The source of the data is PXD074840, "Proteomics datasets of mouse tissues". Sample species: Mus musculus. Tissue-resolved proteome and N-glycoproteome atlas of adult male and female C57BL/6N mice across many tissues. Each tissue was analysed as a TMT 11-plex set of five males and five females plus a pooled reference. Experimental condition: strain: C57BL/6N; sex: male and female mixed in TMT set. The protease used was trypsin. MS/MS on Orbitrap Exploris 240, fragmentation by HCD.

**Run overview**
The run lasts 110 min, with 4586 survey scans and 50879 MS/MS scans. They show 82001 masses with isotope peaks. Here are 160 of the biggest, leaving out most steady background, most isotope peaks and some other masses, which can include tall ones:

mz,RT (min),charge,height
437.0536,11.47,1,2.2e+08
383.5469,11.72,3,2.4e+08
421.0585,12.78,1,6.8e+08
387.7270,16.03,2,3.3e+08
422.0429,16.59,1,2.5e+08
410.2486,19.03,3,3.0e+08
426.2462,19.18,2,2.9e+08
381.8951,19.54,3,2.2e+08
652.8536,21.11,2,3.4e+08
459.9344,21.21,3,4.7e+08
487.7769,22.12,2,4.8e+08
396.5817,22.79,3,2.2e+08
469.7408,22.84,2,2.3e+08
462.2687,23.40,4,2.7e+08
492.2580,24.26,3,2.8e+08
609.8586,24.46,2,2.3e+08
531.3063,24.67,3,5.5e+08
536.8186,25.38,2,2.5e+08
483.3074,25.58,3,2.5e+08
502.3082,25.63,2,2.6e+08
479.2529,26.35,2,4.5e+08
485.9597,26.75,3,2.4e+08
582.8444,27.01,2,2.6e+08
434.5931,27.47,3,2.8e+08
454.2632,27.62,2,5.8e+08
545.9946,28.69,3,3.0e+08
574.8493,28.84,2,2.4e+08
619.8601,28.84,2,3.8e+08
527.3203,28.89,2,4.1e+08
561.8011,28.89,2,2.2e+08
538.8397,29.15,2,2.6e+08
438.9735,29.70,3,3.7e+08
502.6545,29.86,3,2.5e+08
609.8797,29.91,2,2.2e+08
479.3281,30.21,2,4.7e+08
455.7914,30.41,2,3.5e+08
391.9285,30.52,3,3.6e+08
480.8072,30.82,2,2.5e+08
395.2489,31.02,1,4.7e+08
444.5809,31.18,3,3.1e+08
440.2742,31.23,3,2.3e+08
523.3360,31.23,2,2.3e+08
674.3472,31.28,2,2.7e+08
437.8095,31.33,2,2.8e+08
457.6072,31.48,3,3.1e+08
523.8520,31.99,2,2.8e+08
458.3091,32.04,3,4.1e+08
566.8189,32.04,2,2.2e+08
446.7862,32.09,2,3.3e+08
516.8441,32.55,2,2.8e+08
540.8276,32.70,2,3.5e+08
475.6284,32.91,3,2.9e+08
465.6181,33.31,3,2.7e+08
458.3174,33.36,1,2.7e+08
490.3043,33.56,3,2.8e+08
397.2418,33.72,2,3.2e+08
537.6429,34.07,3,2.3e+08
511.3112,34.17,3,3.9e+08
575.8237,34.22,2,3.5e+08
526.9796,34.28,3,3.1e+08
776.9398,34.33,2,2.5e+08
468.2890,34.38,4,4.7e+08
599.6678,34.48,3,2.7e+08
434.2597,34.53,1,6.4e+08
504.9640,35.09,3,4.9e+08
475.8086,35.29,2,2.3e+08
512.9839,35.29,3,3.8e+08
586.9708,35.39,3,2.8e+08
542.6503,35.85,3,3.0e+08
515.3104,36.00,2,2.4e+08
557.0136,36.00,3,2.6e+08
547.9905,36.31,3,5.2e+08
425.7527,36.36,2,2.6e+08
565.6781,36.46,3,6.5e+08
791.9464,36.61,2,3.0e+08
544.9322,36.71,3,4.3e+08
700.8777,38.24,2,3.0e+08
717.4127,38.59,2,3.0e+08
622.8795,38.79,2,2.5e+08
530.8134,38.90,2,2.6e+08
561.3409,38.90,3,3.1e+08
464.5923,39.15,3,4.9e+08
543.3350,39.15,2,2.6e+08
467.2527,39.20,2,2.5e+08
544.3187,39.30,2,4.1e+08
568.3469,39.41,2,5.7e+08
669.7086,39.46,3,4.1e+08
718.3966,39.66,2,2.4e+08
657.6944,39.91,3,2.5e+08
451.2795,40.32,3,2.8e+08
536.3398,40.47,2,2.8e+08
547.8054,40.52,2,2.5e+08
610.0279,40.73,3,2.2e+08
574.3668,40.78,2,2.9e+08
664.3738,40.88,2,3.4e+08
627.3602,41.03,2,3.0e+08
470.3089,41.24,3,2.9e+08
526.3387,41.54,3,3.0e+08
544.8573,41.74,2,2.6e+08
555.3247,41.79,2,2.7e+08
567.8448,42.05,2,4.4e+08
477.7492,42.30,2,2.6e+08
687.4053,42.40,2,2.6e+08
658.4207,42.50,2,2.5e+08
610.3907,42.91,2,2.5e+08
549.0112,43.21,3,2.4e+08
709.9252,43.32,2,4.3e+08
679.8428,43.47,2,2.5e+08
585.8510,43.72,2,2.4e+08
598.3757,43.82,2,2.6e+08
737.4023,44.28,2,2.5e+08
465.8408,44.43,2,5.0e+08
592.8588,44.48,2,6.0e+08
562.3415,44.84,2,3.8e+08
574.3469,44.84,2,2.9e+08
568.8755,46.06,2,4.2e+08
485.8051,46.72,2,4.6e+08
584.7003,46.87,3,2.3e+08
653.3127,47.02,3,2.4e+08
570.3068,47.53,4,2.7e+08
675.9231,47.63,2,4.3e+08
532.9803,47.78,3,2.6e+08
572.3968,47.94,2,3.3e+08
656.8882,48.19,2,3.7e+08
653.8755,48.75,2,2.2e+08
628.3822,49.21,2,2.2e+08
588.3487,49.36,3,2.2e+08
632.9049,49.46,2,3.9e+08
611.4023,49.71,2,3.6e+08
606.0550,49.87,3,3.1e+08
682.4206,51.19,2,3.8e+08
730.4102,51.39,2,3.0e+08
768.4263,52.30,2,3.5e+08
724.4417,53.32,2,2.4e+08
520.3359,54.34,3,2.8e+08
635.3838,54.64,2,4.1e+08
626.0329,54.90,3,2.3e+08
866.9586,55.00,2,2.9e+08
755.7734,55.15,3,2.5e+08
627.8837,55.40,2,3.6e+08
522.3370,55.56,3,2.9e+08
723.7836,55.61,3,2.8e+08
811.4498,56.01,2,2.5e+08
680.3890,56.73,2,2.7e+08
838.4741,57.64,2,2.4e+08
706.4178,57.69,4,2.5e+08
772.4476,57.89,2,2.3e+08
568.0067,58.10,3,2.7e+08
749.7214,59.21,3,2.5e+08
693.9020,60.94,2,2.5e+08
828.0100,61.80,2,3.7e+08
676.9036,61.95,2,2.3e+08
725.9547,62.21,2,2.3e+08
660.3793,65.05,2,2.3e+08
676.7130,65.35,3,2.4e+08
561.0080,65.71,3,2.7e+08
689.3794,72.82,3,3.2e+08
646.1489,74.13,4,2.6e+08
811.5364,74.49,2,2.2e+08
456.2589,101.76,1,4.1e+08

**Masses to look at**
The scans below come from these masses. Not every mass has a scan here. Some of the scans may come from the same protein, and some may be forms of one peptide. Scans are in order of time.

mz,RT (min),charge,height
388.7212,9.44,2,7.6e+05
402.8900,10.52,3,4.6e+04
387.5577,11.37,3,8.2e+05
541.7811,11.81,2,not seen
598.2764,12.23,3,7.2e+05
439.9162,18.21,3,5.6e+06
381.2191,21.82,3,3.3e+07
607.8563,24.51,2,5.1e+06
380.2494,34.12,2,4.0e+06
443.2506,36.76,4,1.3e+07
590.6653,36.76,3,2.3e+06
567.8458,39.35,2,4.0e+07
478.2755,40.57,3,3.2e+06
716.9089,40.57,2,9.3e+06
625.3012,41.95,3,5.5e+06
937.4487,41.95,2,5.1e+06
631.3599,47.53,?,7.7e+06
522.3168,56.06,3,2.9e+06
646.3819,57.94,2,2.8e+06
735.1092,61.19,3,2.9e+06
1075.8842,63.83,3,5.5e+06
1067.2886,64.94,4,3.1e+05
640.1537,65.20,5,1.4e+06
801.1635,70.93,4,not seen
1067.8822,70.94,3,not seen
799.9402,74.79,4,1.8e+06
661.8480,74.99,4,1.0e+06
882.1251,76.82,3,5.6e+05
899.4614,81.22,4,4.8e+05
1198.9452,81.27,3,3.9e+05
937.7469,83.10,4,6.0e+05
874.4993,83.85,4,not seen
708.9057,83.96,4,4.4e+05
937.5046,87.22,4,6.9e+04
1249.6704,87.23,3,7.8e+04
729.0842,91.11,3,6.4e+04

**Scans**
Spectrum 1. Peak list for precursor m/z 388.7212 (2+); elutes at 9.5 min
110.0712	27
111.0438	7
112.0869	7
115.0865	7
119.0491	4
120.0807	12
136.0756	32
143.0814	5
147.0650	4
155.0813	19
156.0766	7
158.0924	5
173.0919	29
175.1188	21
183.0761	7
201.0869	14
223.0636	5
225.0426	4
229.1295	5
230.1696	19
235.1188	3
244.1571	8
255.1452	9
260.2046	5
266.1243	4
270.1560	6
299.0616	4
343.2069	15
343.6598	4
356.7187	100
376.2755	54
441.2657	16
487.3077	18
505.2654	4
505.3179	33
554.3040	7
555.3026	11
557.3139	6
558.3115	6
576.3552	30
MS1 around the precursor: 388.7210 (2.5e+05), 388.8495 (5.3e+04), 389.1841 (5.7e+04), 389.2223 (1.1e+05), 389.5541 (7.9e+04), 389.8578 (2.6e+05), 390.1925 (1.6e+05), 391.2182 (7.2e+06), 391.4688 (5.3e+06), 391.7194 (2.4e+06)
Annotation: none
Sequence: not identified

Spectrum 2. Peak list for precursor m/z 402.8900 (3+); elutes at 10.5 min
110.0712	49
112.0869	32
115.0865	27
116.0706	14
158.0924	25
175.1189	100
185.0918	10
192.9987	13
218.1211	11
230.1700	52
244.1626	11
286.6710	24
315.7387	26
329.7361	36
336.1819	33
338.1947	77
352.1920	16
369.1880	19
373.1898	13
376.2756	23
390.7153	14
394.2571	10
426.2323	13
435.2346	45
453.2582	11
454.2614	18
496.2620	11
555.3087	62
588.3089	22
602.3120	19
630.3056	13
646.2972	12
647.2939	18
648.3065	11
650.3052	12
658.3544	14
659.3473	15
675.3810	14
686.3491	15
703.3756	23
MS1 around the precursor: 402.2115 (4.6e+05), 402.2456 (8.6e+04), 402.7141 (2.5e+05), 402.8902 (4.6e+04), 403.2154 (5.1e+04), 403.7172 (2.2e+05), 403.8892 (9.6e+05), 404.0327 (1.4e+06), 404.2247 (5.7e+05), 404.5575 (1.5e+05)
Annotation: none
Sequence: no reliable match

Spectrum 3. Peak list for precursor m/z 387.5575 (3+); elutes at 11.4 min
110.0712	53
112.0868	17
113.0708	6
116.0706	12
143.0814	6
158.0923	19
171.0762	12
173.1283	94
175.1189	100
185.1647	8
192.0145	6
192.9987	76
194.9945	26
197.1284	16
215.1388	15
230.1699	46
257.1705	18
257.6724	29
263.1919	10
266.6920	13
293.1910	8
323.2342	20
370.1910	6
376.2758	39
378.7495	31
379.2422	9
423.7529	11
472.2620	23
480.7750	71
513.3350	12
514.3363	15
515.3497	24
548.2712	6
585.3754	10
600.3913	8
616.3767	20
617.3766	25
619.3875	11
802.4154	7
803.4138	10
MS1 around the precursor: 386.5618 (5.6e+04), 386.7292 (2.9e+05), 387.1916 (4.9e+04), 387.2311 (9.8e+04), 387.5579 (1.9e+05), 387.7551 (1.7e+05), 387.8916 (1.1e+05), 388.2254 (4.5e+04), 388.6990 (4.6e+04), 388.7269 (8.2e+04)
Annotation: none
Sequence: no confident match

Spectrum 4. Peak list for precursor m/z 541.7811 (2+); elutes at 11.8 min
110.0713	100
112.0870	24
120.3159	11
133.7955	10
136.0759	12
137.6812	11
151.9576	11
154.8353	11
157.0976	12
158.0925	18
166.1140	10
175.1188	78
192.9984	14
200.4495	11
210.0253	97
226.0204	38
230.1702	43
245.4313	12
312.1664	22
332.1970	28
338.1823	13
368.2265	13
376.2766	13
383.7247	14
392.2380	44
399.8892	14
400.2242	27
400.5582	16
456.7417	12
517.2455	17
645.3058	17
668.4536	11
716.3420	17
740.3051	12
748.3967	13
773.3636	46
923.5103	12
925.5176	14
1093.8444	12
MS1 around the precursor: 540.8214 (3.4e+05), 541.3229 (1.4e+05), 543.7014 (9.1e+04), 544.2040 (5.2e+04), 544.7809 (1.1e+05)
Annotation: none
Sequence: not identified

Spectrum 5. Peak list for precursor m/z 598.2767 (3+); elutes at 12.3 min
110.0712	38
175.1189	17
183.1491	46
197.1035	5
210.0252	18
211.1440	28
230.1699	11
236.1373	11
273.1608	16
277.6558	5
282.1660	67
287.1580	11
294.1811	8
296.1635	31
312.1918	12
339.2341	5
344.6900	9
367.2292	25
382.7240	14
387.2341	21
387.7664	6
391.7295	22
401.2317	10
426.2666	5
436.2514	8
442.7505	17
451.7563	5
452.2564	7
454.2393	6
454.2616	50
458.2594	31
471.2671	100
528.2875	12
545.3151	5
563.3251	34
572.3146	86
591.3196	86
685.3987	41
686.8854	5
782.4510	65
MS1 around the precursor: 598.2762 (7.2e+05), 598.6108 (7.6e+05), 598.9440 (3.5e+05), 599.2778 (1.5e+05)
Annotation: none
Sequence: unidentified

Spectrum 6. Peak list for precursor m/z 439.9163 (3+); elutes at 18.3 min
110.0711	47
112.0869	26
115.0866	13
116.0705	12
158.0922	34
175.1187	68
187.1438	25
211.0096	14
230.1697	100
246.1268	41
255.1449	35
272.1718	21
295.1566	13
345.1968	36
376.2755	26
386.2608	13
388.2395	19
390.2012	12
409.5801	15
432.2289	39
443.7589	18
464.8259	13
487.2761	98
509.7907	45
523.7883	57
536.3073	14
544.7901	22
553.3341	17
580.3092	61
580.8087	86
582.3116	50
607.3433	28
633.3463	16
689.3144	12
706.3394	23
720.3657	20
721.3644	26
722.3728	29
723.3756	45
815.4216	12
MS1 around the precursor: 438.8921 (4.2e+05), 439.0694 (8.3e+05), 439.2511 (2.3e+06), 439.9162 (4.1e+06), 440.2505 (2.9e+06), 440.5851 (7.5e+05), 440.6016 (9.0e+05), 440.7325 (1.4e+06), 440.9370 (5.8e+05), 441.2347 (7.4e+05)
Annotation: {"y1 +R": 175.12, "y2 +P": 272.17, "y5(2+) +PC[+57.0215]K[+229.1629]": 443.76, "y6(2+) +S": 487.28, "b1 +[+229.1629]-D": 345.20, "b2 +S": 432.23, "b4 +PC[+57.0215]": 689.31, "b5(2+) +K[+229.1629]": 523.79, "y1-NH3": 158.09, "y2-NH3": 255.14, "R-NH3 immonium": 112.09, "whole tag": 230.17}
Sequence: [+229.1629]-DSPC[+57.0215]K[+229.1629]PR
Match probability: 98%
From: Dipeptidyl peptidase 1 (Ctsc, P97821)

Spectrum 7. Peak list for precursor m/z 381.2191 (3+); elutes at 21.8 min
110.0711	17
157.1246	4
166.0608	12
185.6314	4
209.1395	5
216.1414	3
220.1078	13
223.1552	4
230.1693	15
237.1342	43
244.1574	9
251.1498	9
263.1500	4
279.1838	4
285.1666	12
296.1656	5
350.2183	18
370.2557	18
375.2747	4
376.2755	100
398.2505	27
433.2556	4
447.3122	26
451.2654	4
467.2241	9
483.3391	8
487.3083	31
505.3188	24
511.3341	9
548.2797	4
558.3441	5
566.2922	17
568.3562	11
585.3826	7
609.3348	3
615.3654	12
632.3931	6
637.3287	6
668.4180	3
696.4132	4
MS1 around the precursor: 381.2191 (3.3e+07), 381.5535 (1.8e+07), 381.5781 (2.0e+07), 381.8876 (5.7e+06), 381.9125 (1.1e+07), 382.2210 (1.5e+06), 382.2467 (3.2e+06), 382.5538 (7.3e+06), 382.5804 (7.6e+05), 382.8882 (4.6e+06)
Annotation: none
Sequence: unidentified

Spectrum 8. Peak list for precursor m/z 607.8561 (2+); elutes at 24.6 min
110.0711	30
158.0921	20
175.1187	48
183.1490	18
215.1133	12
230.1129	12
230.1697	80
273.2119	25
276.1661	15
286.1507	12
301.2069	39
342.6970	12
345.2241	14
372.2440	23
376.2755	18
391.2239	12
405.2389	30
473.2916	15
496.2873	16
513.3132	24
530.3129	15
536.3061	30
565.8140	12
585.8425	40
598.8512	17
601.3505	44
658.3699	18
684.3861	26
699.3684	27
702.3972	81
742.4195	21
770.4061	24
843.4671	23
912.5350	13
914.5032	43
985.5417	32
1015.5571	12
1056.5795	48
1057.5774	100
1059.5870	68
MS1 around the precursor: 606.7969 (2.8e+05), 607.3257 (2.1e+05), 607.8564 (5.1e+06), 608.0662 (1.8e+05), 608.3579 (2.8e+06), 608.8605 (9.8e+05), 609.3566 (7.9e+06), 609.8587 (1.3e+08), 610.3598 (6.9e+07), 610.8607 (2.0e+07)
Annotation: {"y1 +R": 175.12, "y5": 513.31, "y8 +GAT": 742.42, "y9 +T": 843.47, "y10 +A": 914.50, "b1 +[+229.1629]-A": 301.21, "b2 +A": 372.24, "b3 +T": 473.29, "b4 +G": 530.31, "b5 +A": 601.35, "b6 +T": 702.40, "b8 +PI": 912.54, "y1-NH3": 158.09, "y2-NH3": 215.11, "y3-NH3": 286.15, "y5-NH3": 496.29, "b6-H2O": 684.39, "a1": 273.21, "precursor-H2O(2+)": 598.85, "int(ATG)": 230.11, "whole tag": 230.17}
Sequence: [+229.1629]-AATGATPIAGR
Match probability: 99%
From: Small ribosomal subunit protein uS2 (Rpsa, P14206)

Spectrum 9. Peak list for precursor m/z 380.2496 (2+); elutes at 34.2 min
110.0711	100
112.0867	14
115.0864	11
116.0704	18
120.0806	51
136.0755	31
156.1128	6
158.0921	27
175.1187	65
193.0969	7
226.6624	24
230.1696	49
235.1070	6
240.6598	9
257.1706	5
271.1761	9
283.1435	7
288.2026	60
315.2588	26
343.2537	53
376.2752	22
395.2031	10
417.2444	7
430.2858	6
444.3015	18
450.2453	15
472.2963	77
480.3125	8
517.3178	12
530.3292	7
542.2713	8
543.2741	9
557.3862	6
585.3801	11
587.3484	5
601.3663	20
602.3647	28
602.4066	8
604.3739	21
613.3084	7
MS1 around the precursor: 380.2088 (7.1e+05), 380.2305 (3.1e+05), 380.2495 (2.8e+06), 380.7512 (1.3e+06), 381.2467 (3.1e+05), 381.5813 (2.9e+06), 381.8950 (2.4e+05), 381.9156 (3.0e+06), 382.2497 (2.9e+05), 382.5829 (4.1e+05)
Annotation: none
Sequence: unassigned

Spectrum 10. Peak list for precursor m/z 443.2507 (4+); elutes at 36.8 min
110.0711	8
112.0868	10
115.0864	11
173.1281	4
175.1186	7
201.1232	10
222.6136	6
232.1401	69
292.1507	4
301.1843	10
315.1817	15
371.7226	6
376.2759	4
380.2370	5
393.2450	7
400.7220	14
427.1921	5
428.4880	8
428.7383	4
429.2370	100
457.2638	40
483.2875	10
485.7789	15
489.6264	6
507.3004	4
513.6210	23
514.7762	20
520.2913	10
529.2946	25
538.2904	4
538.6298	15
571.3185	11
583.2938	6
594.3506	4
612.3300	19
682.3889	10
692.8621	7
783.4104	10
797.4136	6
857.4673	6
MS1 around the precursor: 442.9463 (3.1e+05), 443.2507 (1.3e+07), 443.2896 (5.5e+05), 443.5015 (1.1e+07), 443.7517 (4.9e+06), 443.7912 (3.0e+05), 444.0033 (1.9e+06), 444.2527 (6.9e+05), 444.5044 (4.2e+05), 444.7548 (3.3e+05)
Annotation: {"y1 +R": 175.12, "y2 +G": 232.14, "y4(2+) +PD": 222.61, "y7(2+) +SLR": 400.72, "y8(2+) +I": 457.26, "y9(2+) +D": 514.78, "y10(2+) +L": 571.32, "y13(2+) +GGE": 692.86, "b4(2+)": 315.18, "b5(2+) +L": 371.72, "b6 +D": 857.47, "b6(2+)": 429.24, "b7(2+) +I": 485.78, "b8(2+) +S": 529.29, "b12(3+)": 513.62, "y4-NH3": 427.19, "y5-NH3": 583.29, "y5-NH3(2+)": 292.15, "y7-NH3": 783.41, "b3-NH3": 483.29, "b4-NH3": 612.33, "b8-H2O(2+)": 520.29, "int(IS-CO)": 173.13, "int(IS)": 201.12, "R-NH3 immonium": 112.09}
Sequence: [+229.1629]-RGGELDISLRPDGR
Match probability: 99%
From: Phenazine biosynthesis-like domain-containing protein 1 (Pbld1, Q9DCG6)

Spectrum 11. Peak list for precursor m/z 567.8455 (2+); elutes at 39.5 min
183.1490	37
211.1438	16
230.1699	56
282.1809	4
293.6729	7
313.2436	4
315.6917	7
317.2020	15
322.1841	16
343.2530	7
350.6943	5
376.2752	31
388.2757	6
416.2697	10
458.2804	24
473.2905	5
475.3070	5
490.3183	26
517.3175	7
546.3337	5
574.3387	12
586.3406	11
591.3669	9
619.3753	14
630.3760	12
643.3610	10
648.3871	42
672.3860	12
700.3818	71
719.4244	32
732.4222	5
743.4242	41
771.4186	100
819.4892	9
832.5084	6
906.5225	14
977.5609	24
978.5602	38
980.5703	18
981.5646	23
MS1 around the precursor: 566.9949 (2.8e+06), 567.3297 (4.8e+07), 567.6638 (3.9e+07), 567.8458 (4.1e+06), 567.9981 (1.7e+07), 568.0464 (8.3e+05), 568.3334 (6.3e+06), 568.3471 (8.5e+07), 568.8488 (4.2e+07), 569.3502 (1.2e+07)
Annotation: {"y4": 517.32, "b1 +[+229.1629]-L": 343.25, "b2 +F": 490.32, "b4 +QT": 719.42, "b5 +I": 832.51, "whole tag": 230.17}
Sequence: [+229.1629]-LFQTIQR
Match probability: 70%
From: FRY like transcription coactivator (Fryl, F8VQ05), if the peptide is right
Probable co-eluting peptide: [+229.1629]-LDQGGAPLAGTNK[+229.1629] (3+), giving y1 376.28, b2 458.28, b3 586.34, y3 591.37, b4 643.36, y4 648.39, b5 700.38, b6 771.42

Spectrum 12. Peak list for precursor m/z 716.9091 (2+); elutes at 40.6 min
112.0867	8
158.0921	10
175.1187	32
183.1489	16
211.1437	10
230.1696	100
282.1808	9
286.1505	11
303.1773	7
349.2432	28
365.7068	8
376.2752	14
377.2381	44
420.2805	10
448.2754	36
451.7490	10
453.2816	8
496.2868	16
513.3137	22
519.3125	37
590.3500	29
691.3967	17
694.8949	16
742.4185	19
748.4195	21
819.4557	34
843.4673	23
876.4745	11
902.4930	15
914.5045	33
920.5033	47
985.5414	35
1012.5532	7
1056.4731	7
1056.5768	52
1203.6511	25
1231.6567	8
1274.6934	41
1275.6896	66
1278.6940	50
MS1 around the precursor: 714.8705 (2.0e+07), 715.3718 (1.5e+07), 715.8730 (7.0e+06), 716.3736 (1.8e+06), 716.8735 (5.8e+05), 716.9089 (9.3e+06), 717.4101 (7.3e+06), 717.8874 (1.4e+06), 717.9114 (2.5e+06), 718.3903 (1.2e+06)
Against scan 8, this peptide measures about 218.11 Da heavier. Recurring here: that scan's y1, y5, y8, y9 and y10. Moved by the same mass: scan 8's b1 to 519.31 (b3 here), b2 to 590.35 (b4 here), b3 to 691.40 (b5 here), b4 to 748.42 (b6 here), b5 to 819.46 (b7 here).
Annotation: {"y1 +R": 175.12, "y3 +AG": 303.18, "y5 +PI": 513.31, "y8 +GAT": 742.42, "y9 +T": 843.47, "y10 +A": 914.50, "y11 +A": 985.54, "y12 +A": 1056.58, "b1 +[+229.1629]-F": 377.24, "b2 +A": 448.28, "b3 +A": 519.31, "b4 +A": 590.35, "b5 +T": 691.40, "b6 +G": 748.42, "b7 +A": 819.46, "b8 +T": 920.50, "y1-NH3": 158.09, "y3-NH3": 286.15, "y5-NH3": 496.29, "b8-H2O": 902.49, "a1": 349.24, "a2": 420.28, "int(PI-CO)": 183.15, "int(PI)": 211.14, "int(PIA)": 282.18, "R-NH3 immonium": 112.09, "whole tag": 230.17}
Sequence: [+229.1629]-FAAATGATPIAGR
Match probability: 99%
From: Small ribosomal subunit protein uS2 (Rpsa, P14206)

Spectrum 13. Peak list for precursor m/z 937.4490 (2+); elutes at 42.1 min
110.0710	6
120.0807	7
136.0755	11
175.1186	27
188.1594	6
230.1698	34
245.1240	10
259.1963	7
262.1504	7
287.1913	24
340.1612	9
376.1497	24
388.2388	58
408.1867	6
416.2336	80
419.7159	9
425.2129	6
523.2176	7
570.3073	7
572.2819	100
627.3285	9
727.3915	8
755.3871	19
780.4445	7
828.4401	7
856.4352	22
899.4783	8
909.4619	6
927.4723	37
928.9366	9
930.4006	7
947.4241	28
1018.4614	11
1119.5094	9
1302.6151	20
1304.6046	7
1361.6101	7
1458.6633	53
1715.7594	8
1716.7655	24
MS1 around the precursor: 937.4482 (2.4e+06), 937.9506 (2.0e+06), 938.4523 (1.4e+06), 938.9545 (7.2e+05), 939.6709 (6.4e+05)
Annotation: {"y1 +R": 175.12, "y2 +S": 262.15, "y3 +Y": 425.21, "y4 +F": 572.28, "y7 +PYD": 947.42, "y8 +A": 1018.46, "y9 +T": 1119.51, "y12 +GGQ": 1361.61, "y13 +P": 1458.66, "b1 +[+229.1629]-G": 287.19, "b2 +E": 416.23, "b4 +PG": 570.31, "b5 +G": 627.33, "b6 +Q": 755.39, "b7 +T": 856.44, "b8 +A": 927.47, "b11 +PYD": 1302.62, "y2-NH3": 245.12, "y3-NH3": 408.19, "y7-NH3": 930.40, "b8-H2O": 909.46, "a1": 259.20, "a2": 388.24, "a6": 727.39, "a7": 828.44, "a8": 899.48, "precursor-NH3(2+)": 928.94, "int(PGGQ)": 340.16, "int(PYD)": 376.15, "int(PYDF)": 523.22, "F immonium": 120.08, "Y immonium": 136.08, "whole tag": 230.17}
Sequence: [+229.1629]-GEPGGQTAPYDFYSR
Match probability: 99%
From: Phenazine biosynthesis-like domain-containing protein 1 (Pbld1, Q9DCG6)

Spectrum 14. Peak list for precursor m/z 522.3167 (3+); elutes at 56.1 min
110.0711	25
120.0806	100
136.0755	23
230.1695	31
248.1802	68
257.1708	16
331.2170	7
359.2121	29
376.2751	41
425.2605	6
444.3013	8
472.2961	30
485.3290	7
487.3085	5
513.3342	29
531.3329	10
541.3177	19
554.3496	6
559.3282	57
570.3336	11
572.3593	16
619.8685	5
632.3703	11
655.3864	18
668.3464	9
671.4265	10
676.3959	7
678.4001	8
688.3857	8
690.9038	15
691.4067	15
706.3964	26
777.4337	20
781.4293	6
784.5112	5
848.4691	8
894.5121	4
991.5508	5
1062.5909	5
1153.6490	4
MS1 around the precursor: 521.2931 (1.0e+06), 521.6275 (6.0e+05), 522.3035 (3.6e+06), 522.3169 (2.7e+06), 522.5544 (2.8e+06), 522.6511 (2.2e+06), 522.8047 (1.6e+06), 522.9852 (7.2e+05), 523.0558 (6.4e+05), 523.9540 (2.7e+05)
Annotation: {"y3 +HIR": 425.26, "y5 +QD": 668.35, "y6 +L": 781.43, "y7 +L": 894.51, "b3 +[+229.1629]-ALA": 485.33, "b4 +S": 572.36, "b5 +V": 671.43, "b6 +L": 784.51, "b4-H2O": 554.35, "H immonium": 110.07, "whole tag": 230.17}
Sequence: [+229.1629]-ALASVLLQDHIR
Match probability: 90%
From: Atlastin-3 (Atl3, Q91YH5)

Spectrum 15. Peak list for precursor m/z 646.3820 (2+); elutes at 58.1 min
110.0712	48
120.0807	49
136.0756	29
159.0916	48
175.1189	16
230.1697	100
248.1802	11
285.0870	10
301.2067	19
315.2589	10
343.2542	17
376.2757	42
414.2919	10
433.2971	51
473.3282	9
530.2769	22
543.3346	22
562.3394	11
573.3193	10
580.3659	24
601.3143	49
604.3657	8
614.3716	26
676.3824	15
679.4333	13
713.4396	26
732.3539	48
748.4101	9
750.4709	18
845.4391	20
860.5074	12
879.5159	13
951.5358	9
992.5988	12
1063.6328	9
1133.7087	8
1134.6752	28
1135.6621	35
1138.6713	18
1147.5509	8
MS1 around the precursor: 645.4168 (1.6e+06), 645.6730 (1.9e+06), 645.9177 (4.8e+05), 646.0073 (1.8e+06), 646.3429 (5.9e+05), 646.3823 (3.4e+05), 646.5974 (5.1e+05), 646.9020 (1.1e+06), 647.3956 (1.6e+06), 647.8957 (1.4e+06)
Annotation: none
Sequence: no reliable match
Several fragments fit a peptide of similar m/z: [+229.1629]-DGQAMLWDLNEGK[+229.1629] (3+), giving y1 376.28, y2 433.30, b3 530.28, y3 562.34, b4 601.31, y4 676.38, b5 732.35, b6 845.44

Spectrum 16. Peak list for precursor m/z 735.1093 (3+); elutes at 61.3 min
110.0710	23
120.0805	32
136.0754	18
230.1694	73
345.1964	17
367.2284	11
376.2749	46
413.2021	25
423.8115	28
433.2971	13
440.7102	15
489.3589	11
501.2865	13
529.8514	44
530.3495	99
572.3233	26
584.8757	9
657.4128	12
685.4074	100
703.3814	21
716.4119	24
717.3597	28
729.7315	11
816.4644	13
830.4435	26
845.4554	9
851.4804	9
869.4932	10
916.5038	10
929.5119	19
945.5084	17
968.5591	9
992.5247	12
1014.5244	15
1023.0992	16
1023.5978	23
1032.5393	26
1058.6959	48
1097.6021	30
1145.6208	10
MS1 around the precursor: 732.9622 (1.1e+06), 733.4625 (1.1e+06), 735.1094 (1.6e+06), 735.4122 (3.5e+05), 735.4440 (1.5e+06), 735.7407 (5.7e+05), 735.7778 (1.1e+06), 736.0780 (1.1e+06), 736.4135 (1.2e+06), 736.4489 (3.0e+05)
Annotation: {"y1 +K[+229.1629]": 376.27, "y2 +L": 489.36, "y3(2+) +K[+229.1629]": 423.81, "y5 +PD": 1058.70, "y5(2+)": 529.85, "b1 +[+229.1629]-D": 345.20, "b5": 703.38, "b6 +L": 816.46, "b7 +E": 945.51, "b8 +S": 1032.54, "b9 +I": 1145.62, "b8-H2O": 1014.52, "int(SIPD)": 413.20, "whole tag": 230.17}
Sequence: [+229.1629]-DLSGTLESIPDK[+229.1629]LK[+229.1629]
Match probability: 99%
From: Apolipoprotein C-I (Apoc1, P34928)

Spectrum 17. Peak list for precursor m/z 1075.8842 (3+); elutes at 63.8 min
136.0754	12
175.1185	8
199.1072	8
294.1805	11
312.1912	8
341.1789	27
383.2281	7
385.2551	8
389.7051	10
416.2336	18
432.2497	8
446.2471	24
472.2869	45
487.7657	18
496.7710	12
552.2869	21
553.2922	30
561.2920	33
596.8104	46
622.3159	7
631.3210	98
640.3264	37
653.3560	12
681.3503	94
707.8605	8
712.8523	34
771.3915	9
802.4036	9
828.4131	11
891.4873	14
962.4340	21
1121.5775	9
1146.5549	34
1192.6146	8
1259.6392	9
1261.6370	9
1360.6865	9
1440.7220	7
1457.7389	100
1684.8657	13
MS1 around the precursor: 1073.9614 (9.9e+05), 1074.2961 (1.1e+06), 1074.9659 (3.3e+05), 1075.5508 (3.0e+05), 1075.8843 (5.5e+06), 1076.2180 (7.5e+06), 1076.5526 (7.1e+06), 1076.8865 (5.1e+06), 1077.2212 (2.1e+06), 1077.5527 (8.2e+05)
Annotation: {"y1 +R": 175.12, "y3 +PL": 385.26, "y4 +S": 472.29, "y7 +NTD": 802.40, "y8 +C[+57.0215]": 962.43, "y10 +AL": 1146.55, "y11 +I": 1259.64, "y12 +T": 1360.69, "y13 +P": 1457.74, "y15 +NL": 1684.87, "b2 +[+229.1629]-AD": 416.23, "b3 +H": 553.29, "b4 +Q": 681.35, "b4(2+)": 341.18, "b5(2+) +P": 389.71, "b6 +L": 891.49, "b6(2+)": 446.25, "b7(2+) +T": 496.77, "b8 +E": 1121.58, "b8(2+)": 561.29, "b9 +A": 1192.61, "b9(2+)": 596.81, "b10(2+) +S": 640.33, "b12(2+) +YV": 771.39, "b13(2+) +N": 828.41, "y13-NH3": 1440.72, "b7-H2O(2+)": 487.77, "b8-H2O(2+)": 552.29, "b10-H2O": 1261.64, "b10-H2O(2+)": 631.32, "b11-H2O(2+)": 712.85, "a4": 653.36, "int(PT)": 199.11, "int(PLT-H2O)": 294.18, "int(PLT)": 312.19, "int(PTIA)": 383.23, "Y immonium": 136.08}
Sequence: [+229.1629]-ADHQPLTEASYVNLPTIALC[+57.0215]NTDSPLR
Match probability: 99%
From: Small ribosomal subunit protein uS2 (Rpsa, P14206)

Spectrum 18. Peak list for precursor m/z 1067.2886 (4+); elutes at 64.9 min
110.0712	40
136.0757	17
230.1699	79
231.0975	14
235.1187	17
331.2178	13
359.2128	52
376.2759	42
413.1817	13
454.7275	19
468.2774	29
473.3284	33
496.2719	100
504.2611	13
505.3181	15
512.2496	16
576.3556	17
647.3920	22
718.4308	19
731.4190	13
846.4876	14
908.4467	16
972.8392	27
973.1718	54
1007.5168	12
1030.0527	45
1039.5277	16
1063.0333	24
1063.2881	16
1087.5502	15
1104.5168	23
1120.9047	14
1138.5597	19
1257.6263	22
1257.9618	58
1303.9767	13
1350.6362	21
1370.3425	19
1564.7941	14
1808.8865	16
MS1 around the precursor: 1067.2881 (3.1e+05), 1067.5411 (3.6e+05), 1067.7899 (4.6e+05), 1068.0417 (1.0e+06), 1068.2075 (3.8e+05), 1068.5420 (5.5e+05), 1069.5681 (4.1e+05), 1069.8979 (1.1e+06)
Annotation: {"y1 +K[+229.1629]": 376.28, "y2 +E": 505.32, "y3 +A": 576.36, "y4 +A": 647.39, "y5 +A": 718.43, "y6 +Q": 846.49, "y9(2+) +K[+229.1629]EE": 731.42, "y14(2+)": 1030.05, "y20(3+)": 972.84, "y22(2+) +PD": 1564.79, "y27(3+)": 1257.63, "b1 +[+229.1629]-E": 359.21, "b2 +H": 496.27, "b5 +PWE": 908.45, "b5(2+)": 454.73, "b6 +V": 1007.52, "b6(2+)": 504.26, "b7 +M": 1138.56, "b9 +PD": 1350.64, "b15(2+)": 1104.52, "a1": 331.22, "a2": 468.28, "precursor-NH3(4+)": 1063.03, "int(HP)": 235.12, "int(PWE)": 413.18, "int(PWEV)": 512.25, "H immonium": 110.07, "Y immonium": 136.08, "whole tag": 230.17, "y20(3+) 13C": 973.17, "precursor-NH3(4+) 13C": 1063.29, "y27(3+) 13C": 1257.96}
Sequence: [+229.1629]-EHPWEVMPDLYFYRDPEEIEK[+229.1629]EEQAAAEK[+229.1629]
Match probability: 99%
From: Small ribosomal subunit protein uS2 (Rpsa, P14206)

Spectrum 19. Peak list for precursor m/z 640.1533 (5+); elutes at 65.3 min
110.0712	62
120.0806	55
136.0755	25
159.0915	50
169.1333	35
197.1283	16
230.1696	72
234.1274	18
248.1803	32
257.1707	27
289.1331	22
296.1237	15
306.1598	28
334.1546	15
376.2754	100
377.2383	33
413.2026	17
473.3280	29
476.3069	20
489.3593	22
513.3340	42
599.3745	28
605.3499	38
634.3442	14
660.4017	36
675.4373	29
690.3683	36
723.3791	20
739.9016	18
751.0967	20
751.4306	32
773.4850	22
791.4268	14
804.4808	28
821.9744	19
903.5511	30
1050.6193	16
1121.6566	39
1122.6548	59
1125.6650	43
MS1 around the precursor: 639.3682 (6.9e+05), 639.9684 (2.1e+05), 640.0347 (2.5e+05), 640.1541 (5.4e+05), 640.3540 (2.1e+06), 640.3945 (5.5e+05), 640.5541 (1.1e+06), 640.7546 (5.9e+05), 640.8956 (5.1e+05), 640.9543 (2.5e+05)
Annotation: {"y1 +K[+229.1629]": 376.28, "y2 +H": 513.33, "y2(2+)": 257.17, "y3 +F": 660.40, "y4 +L": 773.49, "int(PVSE)": 413.20, "H immonium": 110.07, "F immonium": 120.08, "W immonium": 159.09, "whole tag": 230.17}
Sequence: [+229.1629]-WFTPVSEVPLC[+57.0215]GHATLASAAVLFHK[+229.1629]
Match probability: 60%
From: Phenazine biosynthesis-like domain-containing protein 1 (Pbld1, Q9DCG6), if the peptide is right

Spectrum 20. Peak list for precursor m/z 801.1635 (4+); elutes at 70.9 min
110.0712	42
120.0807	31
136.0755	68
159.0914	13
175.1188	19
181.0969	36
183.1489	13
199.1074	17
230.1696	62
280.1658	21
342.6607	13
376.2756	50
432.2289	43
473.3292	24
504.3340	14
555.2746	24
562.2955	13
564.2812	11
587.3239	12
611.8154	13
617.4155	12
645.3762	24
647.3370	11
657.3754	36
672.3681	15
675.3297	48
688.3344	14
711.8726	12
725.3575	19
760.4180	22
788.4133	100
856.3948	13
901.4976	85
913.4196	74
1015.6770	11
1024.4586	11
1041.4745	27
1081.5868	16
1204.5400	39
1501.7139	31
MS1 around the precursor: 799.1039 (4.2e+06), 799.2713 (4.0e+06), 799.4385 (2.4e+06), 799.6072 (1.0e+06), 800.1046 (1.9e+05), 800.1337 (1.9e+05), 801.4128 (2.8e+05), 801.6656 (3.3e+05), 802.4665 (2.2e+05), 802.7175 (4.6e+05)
Annotation: {"y1 +R": 175.12, "y6": 645.38, "b5": 657.38, "y12-H2O(2+)": 611.82, "H immonium": 110.07, "Y immonium": 136.08, "whole tag": 230.17}
Sequence: [+229.1629]-ELGGAIDSGAAYVLEQASSHIGNSTQAAVR
Match probability: 60%
From: Atlastin-3 (Atl3, Q91YH5), if the peptide is right

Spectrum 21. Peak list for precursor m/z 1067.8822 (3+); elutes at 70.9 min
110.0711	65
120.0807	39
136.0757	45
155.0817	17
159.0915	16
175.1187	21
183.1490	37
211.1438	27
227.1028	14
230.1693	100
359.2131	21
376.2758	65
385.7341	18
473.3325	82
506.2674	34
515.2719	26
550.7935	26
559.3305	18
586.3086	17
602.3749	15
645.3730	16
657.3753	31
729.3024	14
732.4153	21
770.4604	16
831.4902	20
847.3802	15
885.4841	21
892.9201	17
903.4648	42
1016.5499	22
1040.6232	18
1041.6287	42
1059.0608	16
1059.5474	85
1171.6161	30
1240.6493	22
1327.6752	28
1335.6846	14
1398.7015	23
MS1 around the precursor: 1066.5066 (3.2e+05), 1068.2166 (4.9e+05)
Annotation: {"y1 +R": 175.12, "y6": 645.37, "y9 +GNS": 903.46, "y10 +I": 1016.55, "y12 +SH": 1240.65, "y13 +S": 1327.68, "y14 +A": 1398.70, "b1 +[+229.1629]-E": 359.21, "b5": 657.38, "b6 +I": 770.46, "b7 +D": 885.48, "b11": 1171.62, "H immonium": 110.07, "Y immonium": 136.08, "whole tag": 230.17}
Sequence: [+229.1629]-ELGGAIDSGAAYVLEQASSHIGNSTQAAVR
Match probability: 90%
From: Atlastin-3 (Atl3, Q91YH5)

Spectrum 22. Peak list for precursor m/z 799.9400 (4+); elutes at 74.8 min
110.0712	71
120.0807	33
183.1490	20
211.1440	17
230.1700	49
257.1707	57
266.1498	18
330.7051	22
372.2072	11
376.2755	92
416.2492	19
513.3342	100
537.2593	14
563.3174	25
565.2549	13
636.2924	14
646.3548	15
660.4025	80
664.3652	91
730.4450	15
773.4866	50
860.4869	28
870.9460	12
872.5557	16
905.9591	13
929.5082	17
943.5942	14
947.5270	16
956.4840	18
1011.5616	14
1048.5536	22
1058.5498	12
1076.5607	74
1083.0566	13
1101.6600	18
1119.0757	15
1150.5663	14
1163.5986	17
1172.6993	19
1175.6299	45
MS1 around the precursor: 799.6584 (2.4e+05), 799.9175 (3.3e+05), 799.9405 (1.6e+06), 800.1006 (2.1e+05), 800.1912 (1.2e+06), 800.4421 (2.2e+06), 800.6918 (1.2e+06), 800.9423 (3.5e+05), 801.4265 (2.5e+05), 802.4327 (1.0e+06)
Annotation: {"y1 +K[+229.1629]": 376.28, "y2 +H": 513.33, "y2(2+)": 257.17, "y3 +F": 660.40, "y3(2+)": 330.71, "y4 +L": 773.49, "y5 +V": 872.56, "y6 +A": 943.59, "y8 +SA": 1101.66, "y9 +A": 1172.70, "y17(2+)": 1011.56, "b1 +[+229.1629]-W": 416.25, "b2 +F": 563.32, "b3 +T": 664.37, "b5 +PV": 860.49, "b6 +S": 947.53, "b7 +E": 1076.56, "b8 +V": 1175.63, "b14(2+)": 905.96, "b15(2+) +T": 956.48, "b17(2+) +LA": 1048.55, "b3-H2O": 646.35, "b6-H2O": 929.51, "b7-H2O": 1058.55, "b18-H2O(2+)": 1083.06, "int(PL-CO)": 183.15, "int(PL)": 211.14, "int(PLC[+57.0215]GH)": 565.25, "int(PLC[+57.0215]GHA)": 636.29, "H immonium": 110.07, "F immonium": 120.08, "whole tag": 230.17}
Sequence: [+229.1629]-WFTPVSEVPLC[+57.0215]GHATLASAAVLFHK[+229.1629]
Match probability: 99%
From: Phenazine biosynthesis-like domain-containing protein 1 (Pbld1, Q9DCG6)

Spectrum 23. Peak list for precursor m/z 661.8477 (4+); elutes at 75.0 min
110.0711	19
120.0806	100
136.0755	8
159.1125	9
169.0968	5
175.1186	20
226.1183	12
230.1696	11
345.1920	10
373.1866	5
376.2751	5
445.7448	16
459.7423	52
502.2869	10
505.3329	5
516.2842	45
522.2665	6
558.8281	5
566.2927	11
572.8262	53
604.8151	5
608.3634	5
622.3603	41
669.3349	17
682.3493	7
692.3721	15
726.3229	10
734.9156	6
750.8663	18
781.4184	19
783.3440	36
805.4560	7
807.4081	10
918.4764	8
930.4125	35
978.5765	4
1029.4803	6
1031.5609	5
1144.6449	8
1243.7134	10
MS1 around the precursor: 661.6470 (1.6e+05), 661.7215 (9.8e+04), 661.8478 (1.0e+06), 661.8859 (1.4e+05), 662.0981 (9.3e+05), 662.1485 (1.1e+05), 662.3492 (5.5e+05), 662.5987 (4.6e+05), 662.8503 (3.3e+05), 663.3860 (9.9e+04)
Annotation: {"y1 +R": 175.12, "y4 +YLD": 566.29, "y5 +C[+57.0215]": 726.32, "y6 +G": 783.34, "y7 +F": 930.41, "y8 +V": 1029.48, "y13(2+)": 750.87, "y14(2+) +L": 807.41, "b3 +[+229.1629]-EHW": 682.35, "b4 +V": 781.42, "b5 +H": 918.48, "b5(2+)": 459.74, "b6 +I": 1031.56, "b6(2+)": 516.28, "b7 +L": 1144.64, "b7(2+)": 572.83, "b8 +V": 1243.71, "b8(2+)": 622.36, "b11(2+) +PAG": 734.92, "int(PA)": 169.10, "int(PAG)": 226.12, "int(PAGF)": 373.19, "H immonium": 110.07, "F immonium": 120.08, "Y immonium": 136.08, "whole tag": 230.17}
Sequence: [+229.1629]-EHWVHILVPAGFVFGC[+57.0215]YLDR
Match probability: 99%
From: NADH dehydrogenase [ubiquinone] 1 beta subcomplex subunit 1 (Ndufb1, P0DN34)

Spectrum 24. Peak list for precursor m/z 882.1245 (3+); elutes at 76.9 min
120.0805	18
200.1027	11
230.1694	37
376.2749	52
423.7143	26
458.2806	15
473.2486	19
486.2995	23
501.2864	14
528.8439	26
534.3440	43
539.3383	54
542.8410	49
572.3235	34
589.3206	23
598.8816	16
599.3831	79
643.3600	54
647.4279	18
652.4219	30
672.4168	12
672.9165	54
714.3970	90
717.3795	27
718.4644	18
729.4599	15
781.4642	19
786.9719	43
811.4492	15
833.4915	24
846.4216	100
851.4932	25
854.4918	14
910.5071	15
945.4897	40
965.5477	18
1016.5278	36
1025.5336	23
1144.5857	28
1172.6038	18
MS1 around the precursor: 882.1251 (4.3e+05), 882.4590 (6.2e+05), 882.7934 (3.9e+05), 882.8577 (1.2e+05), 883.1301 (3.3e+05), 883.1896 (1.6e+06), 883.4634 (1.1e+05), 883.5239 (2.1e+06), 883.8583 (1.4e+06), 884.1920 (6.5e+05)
Annotation: {"y1 +K[+229.1629]": 376.27, "y2 +Y": 539.34, "y3 +L": 652.42, "y4 +E": 781.46, "y5 +E": 910.51, "y6 +D": 1025.53, "y7 +F": 1172.60, "b2 +[+229.1629]-EV": 458.28, "b3 +M": 589.32, "b4 +Q": 717.38, "b5 +E": 846.42, "b6 +V": 945.49, "b7 +A": 1016.53, "b8 +Q": 1144.59, "F immonium": 120.08, "whole tag": 230.17}
Sequence: [+229.1629]-EVMQEVAQLSQFDEELYK[+229.1629]
Match probability: 99%
From: Serine--tRNA ligase, cytoplasmic (Sars1, P26638)

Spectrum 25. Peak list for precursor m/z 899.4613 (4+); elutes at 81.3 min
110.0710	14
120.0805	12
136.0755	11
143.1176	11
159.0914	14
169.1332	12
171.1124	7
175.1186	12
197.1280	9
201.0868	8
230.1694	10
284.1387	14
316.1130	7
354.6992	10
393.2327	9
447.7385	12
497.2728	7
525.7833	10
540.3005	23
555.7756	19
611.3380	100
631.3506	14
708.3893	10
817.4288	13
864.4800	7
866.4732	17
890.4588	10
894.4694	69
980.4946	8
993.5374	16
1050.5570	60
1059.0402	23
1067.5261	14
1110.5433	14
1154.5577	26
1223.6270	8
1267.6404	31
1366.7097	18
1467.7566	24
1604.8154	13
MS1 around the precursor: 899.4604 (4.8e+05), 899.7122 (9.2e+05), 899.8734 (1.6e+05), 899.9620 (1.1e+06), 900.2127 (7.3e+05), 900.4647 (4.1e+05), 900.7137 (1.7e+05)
Annotation: {"y1 +R": 175.12, "y5": 631.35, "y6 +W": 817.43, "y7 +Y": 980.49, "y8 +S": 1067.53, "y9 +S": 1154.56, "y10 +L": 1267.64, "y11 +V": 1366.71, "y12 +T": 1467.76, "y13 +H": 1604.82, "y19(2+)": 1059.04, "b1 +[+229.1629]-Y": 393.23, "b2 +F": 540.30, "b3 +A": 611.34, "b4 +P": 708.39, "b5 +W": 894.47, "b6 +V": 993.54, "b7 +G": 1050.56, "a5": 866.47, "int(GI-CO)": 143.12, "int(PV-CO)": 169.13, "int(GI)": 171.11, "int(PV)": 197.13, "int(AE)": 201.09, "int(PW)": 284.14, "int(AED)": 316.11, "H immonium": 110.07, "F immonium": 120.08, "Y immonium": 136.08, "W immonium": 159.09, "whole tag": 230.17}
Sequence: [+229.1629]-YFAPWVGIAEDPVTGSAHTVLSSYWSQQLR
Match probability: 99%
From: Phenazine biosynthesis-like domain-containing protein 1 (Pbld1, Q9DCG6)

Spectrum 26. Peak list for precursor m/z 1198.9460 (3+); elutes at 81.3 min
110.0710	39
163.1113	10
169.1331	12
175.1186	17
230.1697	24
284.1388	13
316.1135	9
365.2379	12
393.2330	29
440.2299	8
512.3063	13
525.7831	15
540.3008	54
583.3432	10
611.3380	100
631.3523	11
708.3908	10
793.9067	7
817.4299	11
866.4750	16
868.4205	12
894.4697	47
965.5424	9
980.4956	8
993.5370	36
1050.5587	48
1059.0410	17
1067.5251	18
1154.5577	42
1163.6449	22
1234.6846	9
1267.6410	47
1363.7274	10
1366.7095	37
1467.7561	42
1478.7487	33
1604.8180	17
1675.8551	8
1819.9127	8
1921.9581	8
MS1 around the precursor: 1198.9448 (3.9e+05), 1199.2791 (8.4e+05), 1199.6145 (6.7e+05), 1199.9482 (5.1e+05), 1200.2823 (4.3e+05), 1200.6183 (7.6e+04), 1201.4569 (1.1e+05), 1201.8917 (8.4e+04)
Same neutral mass as scan 25, at another charge and at about the same time. The peaks in common include that scan's y7, y8, y9, y10, y11, y12, y13 and y19(2+).
Annotation: {"y1 +R": 175.12, "y5": 631.35, "y6 +W": 817.43, "y7 +Y": 980.50, "y8 +S": 1067.53, "y9 +S": 1154.56, "y10 +L": 1267.64, "y11 +V": 1366.71, "y12 +T": 1467.76, "y13 +H": 1604.82, "y14 +A": 1675.86, "y16 +GS": 1819.91, "y19(2+) +PVT": 1059.04, "b1 +[+229.1629]-Y": 393.23, "b2 +F": 540.30, "b3 +A": 611.34, "b4 +P": 708.39, "b5 +W": 894.47, "b6 +V": 993.54, "b7 +G": 1050.56, "b8 +I": 1163.64, "b9 +A": 1234.68, "b10 +E": 1363.73, "b11 +D": 1478.75, "y13-H2O(2+)": 793.91, "a1": 365.24, "a2": 512.31, "a3": 583.34, "a5": 866.48, "a6": 965.54, "int(PW)": 284.14, "int(AED)": 316.11, "int(PWVG)": 440.23, "H immonium": 110.07, "whole tag": 230.17}
Sequence: [+229.1629]-YFAPWVGIAEDPVTGSAHTVLSSYWSQQLR
Match probability: 99%
From: Phenazine biosynthesis-like domain-containing protein 1 (Pbld1, Q9DCG6)

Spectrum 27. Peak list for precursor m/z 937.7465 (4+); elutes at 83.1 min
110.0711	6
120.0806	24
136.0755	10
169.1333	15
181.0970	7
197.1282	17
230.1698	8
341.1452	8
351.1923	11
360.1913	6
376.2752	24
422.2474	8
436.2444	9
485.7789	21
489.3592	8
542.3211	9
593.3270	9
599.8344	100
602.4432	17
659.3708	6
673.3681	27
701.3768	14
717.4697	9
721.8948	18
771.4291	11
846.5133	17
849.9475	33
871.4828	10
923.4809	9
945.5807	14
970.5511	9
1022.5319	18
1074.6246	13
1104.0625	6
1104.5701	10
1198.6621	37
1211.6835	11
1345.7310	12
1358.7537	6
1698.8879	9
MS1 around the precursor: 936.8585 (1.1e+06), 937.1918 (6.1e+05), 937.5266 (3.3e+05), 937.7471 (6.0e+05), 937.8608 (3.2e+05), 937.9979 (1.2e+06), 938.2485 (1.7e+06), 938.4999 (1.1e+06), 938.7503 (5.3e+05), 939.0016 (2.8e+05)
Annotation: {"y1 +K[+229.1629]": 376.28, "y2 +I": 489.36, "y3 +L": 602.44, "y4 +D": 717.47, "y5 +E": 846.51, "y6 +V": 945.58, "y7 +E": 1074.62, "y8 +H": 1211.68, "y9 +F": 1358.75, "y12 +PQD": 1698.89, "y12(2+)": 849.95, "y13(2+) +F": 923.48, "y15(2+) +PT": 1022.53, "y16(2+) +Y": 1104.06, "b4": 701.38, "b4(2+)": 351.19, "b6 +GI": 871.48, "b6(2+)": 436.24, "b7 +V": 970.55, "b7(2+)": 485.78, "b8(2+) +L": 542.32, "b9 +D": 1198.66, "b9(2+)": 599.83, "b10 +F": 1345.73, "b10(2+)": 673.37, "b11(2+) +P": 721.89, "b12(2+) +V": 771.43, "int(PV-CO)": 169.13, "int(PV)": 197.13, "int(PQD)": 341.15, "int(PVY)": 360.19, "H immonium": 110.07, "F immonium": 120.08, "Y immonium": 136.08, "whole tag": 230.17, "y16(2+) 13C": 1104.57}
Sequence: [+229.1629]-RAEDGIVLDFPVYPTFPQDFHEVEDLIK[+229.1629]
Match probability: 99%
From: Phenazine biosynthesis-like domain-containing protein 1 (Pbld1, Q9DCG6)

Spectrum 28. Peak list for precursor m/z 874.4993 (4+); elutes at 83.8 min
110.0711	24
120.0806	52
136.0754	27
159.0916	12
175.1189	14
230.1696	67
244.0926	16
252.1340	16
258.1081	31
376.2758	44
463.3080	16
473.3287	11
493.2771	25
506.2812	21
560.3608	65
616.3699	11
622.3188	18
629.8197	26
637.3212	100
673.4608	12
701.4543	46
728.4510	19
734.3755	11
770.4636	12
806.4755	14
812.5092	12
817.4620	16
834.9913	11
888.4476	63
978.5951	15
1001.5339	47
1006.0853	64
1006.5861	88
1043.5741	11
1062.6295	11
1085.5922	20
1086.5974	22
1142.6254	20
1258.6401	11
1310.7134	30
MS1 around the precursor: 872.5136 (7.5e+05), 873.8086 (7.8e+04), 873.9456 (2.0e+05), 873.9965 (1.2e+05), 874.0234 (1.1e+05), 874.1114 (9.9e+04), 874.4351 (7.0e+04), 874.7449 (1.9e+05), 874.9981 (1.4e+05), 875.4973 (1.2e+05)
Annotation: {"y1 +K[+229.1629]": 376.28, "y2 +S": 463.31, "y3 +P": 560.36, "y5 +QE": 817.46, "y8 +PID": 1142.63, "y10 +PA": 1310.71, "y14(2+)": 1006.09, "y15(2+) +I": 1062.63, "b2 +[+229.1629]-EF": 506.28, "b3 +M": 637.32, "b4 +P": 734.38, "b6 +PG": 888.45, "b7 +L": 1001.53, "b9 +QE": 1258.64, "int(DQ)": 244.09, "int(PPG)": 252.13, "int(QE)": 258.11, "int(PPGLQ)": 493.28, "int(PPGLQE)": 622.32, "int(PFVK[+229.1629])": 701.45, "F immonium": 120.08, "whole tag": 230.17, "y14(2+) 13C": 1006.59}
Sequence: [+229.1629]-EFMPPGLQELIPFVK[+229.1629]PAPIDQEPSK[+229.1629]
Match probability: 90%
From: Serine--tRNA ligase, cytoplasmic (Sars1, P26638)

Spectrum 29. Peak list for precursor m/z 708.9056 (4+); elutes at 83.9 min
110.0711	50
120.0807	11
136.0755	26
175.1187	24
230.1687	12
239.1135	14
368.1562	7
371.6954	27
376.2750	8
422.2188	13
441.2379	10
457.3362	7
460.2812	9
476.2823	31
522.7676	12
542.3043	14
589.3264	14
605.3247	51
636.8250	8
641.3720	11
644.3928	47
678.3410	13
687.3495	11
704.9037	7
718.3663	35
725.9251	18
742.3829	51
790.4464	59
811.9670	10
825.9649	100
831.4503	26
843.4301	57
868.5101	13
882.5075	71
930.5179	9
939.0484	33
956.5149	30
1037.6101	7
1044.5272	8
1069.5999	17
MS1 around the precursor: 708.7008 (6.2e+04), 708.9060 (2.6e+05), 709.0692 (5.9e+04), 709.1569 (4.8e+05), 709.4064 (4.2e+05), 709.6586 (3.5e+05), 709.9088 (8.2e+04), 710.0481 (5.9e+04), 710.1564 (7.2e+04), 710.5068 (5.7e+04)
Annotation: {"y1 +R": 175.12, "y4 +TSI": 476.28, "y5 +E": 605.32, "y6 +H": 742.38, "y6(2+)": 371.70, "y7 +T": 843.43, "y7(2+)": 422.22, "y8 +L": 956.51, "y9 +L": 1069.60, "b2 +[+229.1629]-MV": 460.28, "b3 +E": 589.33, "b4 +E": 718.37, "b5 +I": 831.45, "b6 +V": 930.52, "b7(2+) +K[+229.1629]": 644.39, "b8(2+) +Y": 725.93, "b9(2+) +E": 790.45, "b10(2+) +A": 825.96, "b11(2+) +L": 882.51, "b12(2+) +L": 939.05, "b14-NH3(2+)": 1037.61, "int(TH)": 239.11, "int(THE)": 368.16, "int(VK[+229.1629])": 457.34, "H immonium": 110.07, "Y immonium": 136.08, "whole tag": 230.17}
Sequence: [+229.1629]-MVEEIVK[+229.1629]YEALLLTHETSIR
Match probability: 99%
From: Fibrinogen gamma chain (Fgg, Q8VCM7)

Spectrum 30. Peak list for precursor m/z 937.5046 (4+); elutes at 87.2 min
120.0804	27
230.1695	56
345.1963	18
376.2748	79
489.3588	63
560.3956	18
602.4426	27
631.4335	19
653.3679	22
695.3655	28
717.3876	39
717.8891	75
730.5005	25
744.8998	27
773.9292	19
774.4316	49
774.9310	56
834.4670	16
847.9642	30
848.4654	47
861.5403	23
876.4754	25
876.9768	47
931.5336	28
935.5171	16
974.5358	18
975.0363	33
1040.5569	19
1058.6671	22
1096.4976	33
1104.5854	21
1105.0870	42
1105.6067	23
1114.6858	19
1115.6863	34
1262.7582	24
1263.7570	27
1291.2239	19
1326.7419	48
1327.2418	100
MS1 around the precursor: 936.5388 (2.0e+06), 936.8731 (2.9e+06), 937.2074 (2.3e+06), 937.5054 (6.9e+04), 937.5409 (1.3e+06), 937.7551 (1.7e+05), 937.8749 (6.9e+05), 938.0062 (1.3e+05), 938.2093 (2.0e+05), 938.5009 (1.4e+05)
Annotation: {"y1 +K[+229.1629]": 376.27, "y2 +L": 489.36, "y3 +A": 560.40, "y4 +A": 631.43, "b9(2+)": 695.37, "b10(2+) +V": 744.90, "F immonium": 120.08, "whole tag": 230.17}
Sequence: [+229.1629]-K[+229.1629]EAVGDDESVPENVLNFDDLTADALAALK[+229.1629]
Match probability: 60%
From: Serine--tRNA ligase, cytoplasmic (Sars1, P26638), if the peptide is right

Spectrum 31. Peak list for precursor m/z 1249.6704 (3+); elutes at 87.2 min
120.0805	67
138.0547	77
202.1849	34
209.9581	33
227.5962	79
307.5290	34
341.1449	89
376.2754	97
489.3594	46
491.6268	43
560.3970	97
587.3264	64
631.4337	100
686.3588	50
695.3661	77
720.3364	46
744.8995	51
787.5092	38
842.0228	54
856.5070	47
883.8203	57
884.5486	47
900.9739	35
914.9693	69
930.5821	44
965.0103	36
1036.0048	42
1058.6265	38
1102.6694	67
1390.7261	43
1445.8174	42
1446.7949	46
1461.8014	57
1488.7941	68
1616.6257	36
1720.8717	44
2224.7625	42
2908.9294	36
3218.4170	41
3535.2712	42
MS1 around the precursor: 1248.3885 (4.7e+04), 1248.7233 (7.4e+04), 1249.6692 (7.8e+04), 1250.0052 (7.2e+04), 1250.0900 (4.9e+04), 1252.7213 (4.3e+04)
Annotation: {"y1 +K[+229.1629]": 376.28, "y2 +L": 489.36, "y3 +A": 560.40, "y4 +A": 631.43, "y7 +DAL": 930.58, "y9 +TA": 1102.67, "b3 +[+229.1629]-K[+229.1629]EA": 787.51, "b6 +VGD": 1058.63, "b7(2+) +D": 587.33, "b9(2+) +ES": 695.37, "b10 +V": 1488.79, "b10(2+)": 744.90, "b13(2+) +PEN": 914.97, "b9-H2O(2+)": 686.36, "int(PEN)": 341.14, "F immonium": 120.08}
Sequence: [+229.1629]-K[+229.1629]EAVGDDESVPENVLNFDDLTADALAALK[+229.1629]
Match probability: 90%
From: Serine--tRNA ligase, cytoplasmic (Sars1, P26638)

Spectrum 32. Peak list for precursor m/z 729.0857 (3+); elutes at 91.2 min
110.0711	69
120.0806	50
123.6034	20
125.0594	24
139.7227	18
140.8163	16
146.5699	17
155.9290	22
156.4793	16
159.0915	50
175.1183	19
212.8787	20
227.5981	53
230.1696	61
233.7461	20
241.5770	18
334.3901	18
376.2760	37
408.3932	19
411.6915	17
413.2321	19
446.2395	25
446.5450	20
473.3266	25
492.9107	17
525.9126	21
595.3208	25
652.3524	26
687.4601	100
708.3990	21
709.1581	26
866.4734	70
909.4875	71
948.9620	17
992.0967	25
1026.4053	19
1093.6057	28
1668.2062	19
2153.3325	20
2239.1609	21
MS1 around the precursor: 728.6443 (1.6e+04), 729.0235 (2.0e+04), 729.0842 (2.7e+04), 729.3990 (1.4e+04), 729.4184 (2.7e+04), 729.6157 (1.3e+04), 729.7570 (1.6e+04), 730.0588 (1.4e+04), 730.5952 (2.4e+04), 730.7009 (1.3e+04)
Annotation: {"y1 +R": 175.12, "y6": 708.40, "y8 +GT": 866.47, "b3 +[+229.1629]-TYT": 595.32, "b4 +G": 652.35, "b7 +LSG": 909.49, "b9 +LA": 1093.61, "whole tag": 230.17}
Sequence: [+229.1629]-TYTGLSGLALLGTIVSAYR
Match probability: 90%
From: E3 ubiquitin-protein ligase AMFR (Amfr, Q9R049)

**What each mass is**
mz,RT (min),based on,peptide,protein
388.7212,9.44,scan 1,not assigned,-
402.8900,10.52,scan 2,not assigned,-
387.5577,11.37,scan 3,not assigned,-
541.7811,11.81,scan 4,not assigned,-
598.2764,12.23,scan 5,not assigned,-
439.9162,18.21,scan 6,[+229.1629]-DSPC[+57.0215]K[+229.1629]PR,Ctsc
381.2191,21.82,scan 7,not assigned,-
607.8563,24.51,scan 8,[+229.1629]-AATGATPIAGR,Rpsa
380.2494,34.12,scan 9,not assigned,-
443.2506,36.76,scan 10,[+229.1629]-RGGELDISLRPDGR,Pbld1
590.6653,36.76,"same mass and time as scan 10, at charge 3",[+229.1629]-RGGELDISLRPDGR,Pbld1
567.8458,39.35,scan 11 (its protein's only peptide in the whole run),[+229.1629]-LFQTIQR (uncertain),"Fryl, if the peptide is right (rests on one peptide)"
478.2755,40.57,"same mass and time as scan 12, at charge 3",[+229.1629]-FAAATGATPIAGR,Rpsa
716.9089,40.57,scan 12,[+229.1629]-FAAATGATPIAGR,Rpsa
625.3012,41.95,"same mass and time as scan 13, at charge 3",[+229.1629]-GEPGGQTAPYDFYSR,Pbld1
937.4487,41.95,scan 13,[+229.1629]-GEPGGQTAPYDFYSR,Pbld1
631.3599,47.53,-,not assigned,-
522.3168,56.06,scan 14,[+229.1629]-ALASVLLQDHIR,Atl3
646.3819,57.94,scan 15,not assigned,-
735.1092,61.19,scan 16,[+229.1629]-DLSGTLESIPDK[+229.1629]LK[+229.1629],Apoc1
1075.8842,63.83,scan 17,[+229.1629]-ADHQPLTEASYVNLPTIALC[+57.0215]NTDSPLR,Rpsa
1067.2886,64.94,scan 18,[+229.1629]-EHPWEVMPDLYFYRDPEEIEK[+229.1629]EEQAAAEK[+229.1629],Rpsa
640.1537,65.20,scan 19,[+229.1629]-WFTPVSEVPLC[+57.0215]GHATLASAAVLFHK[+229.1629] (uncertain),"Pbld1, if the peptide is right"
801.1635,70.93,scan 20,[+229.1629]-ELGGAIDSGAAYVLEQASSHIGNSTQAAVR (uncertain),"Atl3, if the peptide is right"
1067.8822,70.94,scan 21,[+229.1629]-ELGGAIDSGAAYVLEQASSHIGNSTQAAVR,Atl3
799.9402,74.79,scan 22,[+229.1629]-WFTPVSEVPLC[+57.0215]GHATLASAAVLFHK[+229.1629],Pbld1
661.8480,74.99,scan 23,[+229.1629]-EHWVHILVPAGFVFGC[+57.0215]YLDR,Ndufb1
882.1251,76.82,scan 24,[+229.1629]-EVMQEVAQLSQFDEELYK[+229.1629],Sars1
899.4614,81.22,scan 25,[+229.1629]-YFAPWVGIAEDPVTGSAHTVLSSYWSQQLR,Pbld1
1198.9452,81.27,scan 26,[+229.1629]-YFAPWVGIAEDPVTGSAHTVLSSYWSQQLR,Pbld1
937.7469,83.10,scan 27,[+229.1629]-RAEDGIVLDFPVYPTFPQDFHEVEDLIK[+229.1629],Pbld1
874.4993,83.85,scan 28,[+229.1629]-EFMPPGLQELIPFVK[+229.1629]PAPIDQEPSK[+229.1629],Sars1
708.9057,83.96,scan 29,[+229.1629]-MVEEIVK[+229.1629]YEALLLTHETSIR,Fgg
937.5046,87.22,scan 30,[+229.1629]-K[+229.1629]EAVGDDESVPENVLNFDDLTADALAALK[+229.1629] (uncertain),"Sars1, if the peptide is right"
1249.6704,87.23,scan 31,[+229.1629]-K[+229.1629]EAVGDDESVPENVLNFDDLTADALAALK[+229.1629],Sars1
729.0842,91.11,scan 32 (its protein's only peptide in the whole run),[+229.1629]-TYTGLSGLALLGTIVSAYR,Amfr (rests on one peptide)

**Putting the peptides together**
- Scans 8, 12, 17 and 18: 4 peptides of Small ribosomal subunit protein uS2 (Rpsa, P14206). These scans cover residues 90-102, 129-155 and 192-220 of its 295 residues.
- Scans 10, 13, 22, 25, 26 and 27: 5 peptides of Phenazine biosynthesis-like domain-containing protein 1 (Pbld1, Q9DCG6). These scans cover residues 69-93, 114-141, 202-246 and 258-271 of its 288 residues. Scan 19 may belong here too.
- Scans 14 and 21: 2 peptides of Atlastin-3 (Atl3, Q91YH5). These scans cover residues 45-56 and 498-527 of its 541 residues. Scan 20 may belong here too.
- Scans 24, 28 and 31: 3 peptides of Serine--tRNA ligase, cytoplasmic (Sars1, P26638). These scans cover residues 71-99, 232-249 and 458-482 of its 512 residues. Scan 30 may belong here too.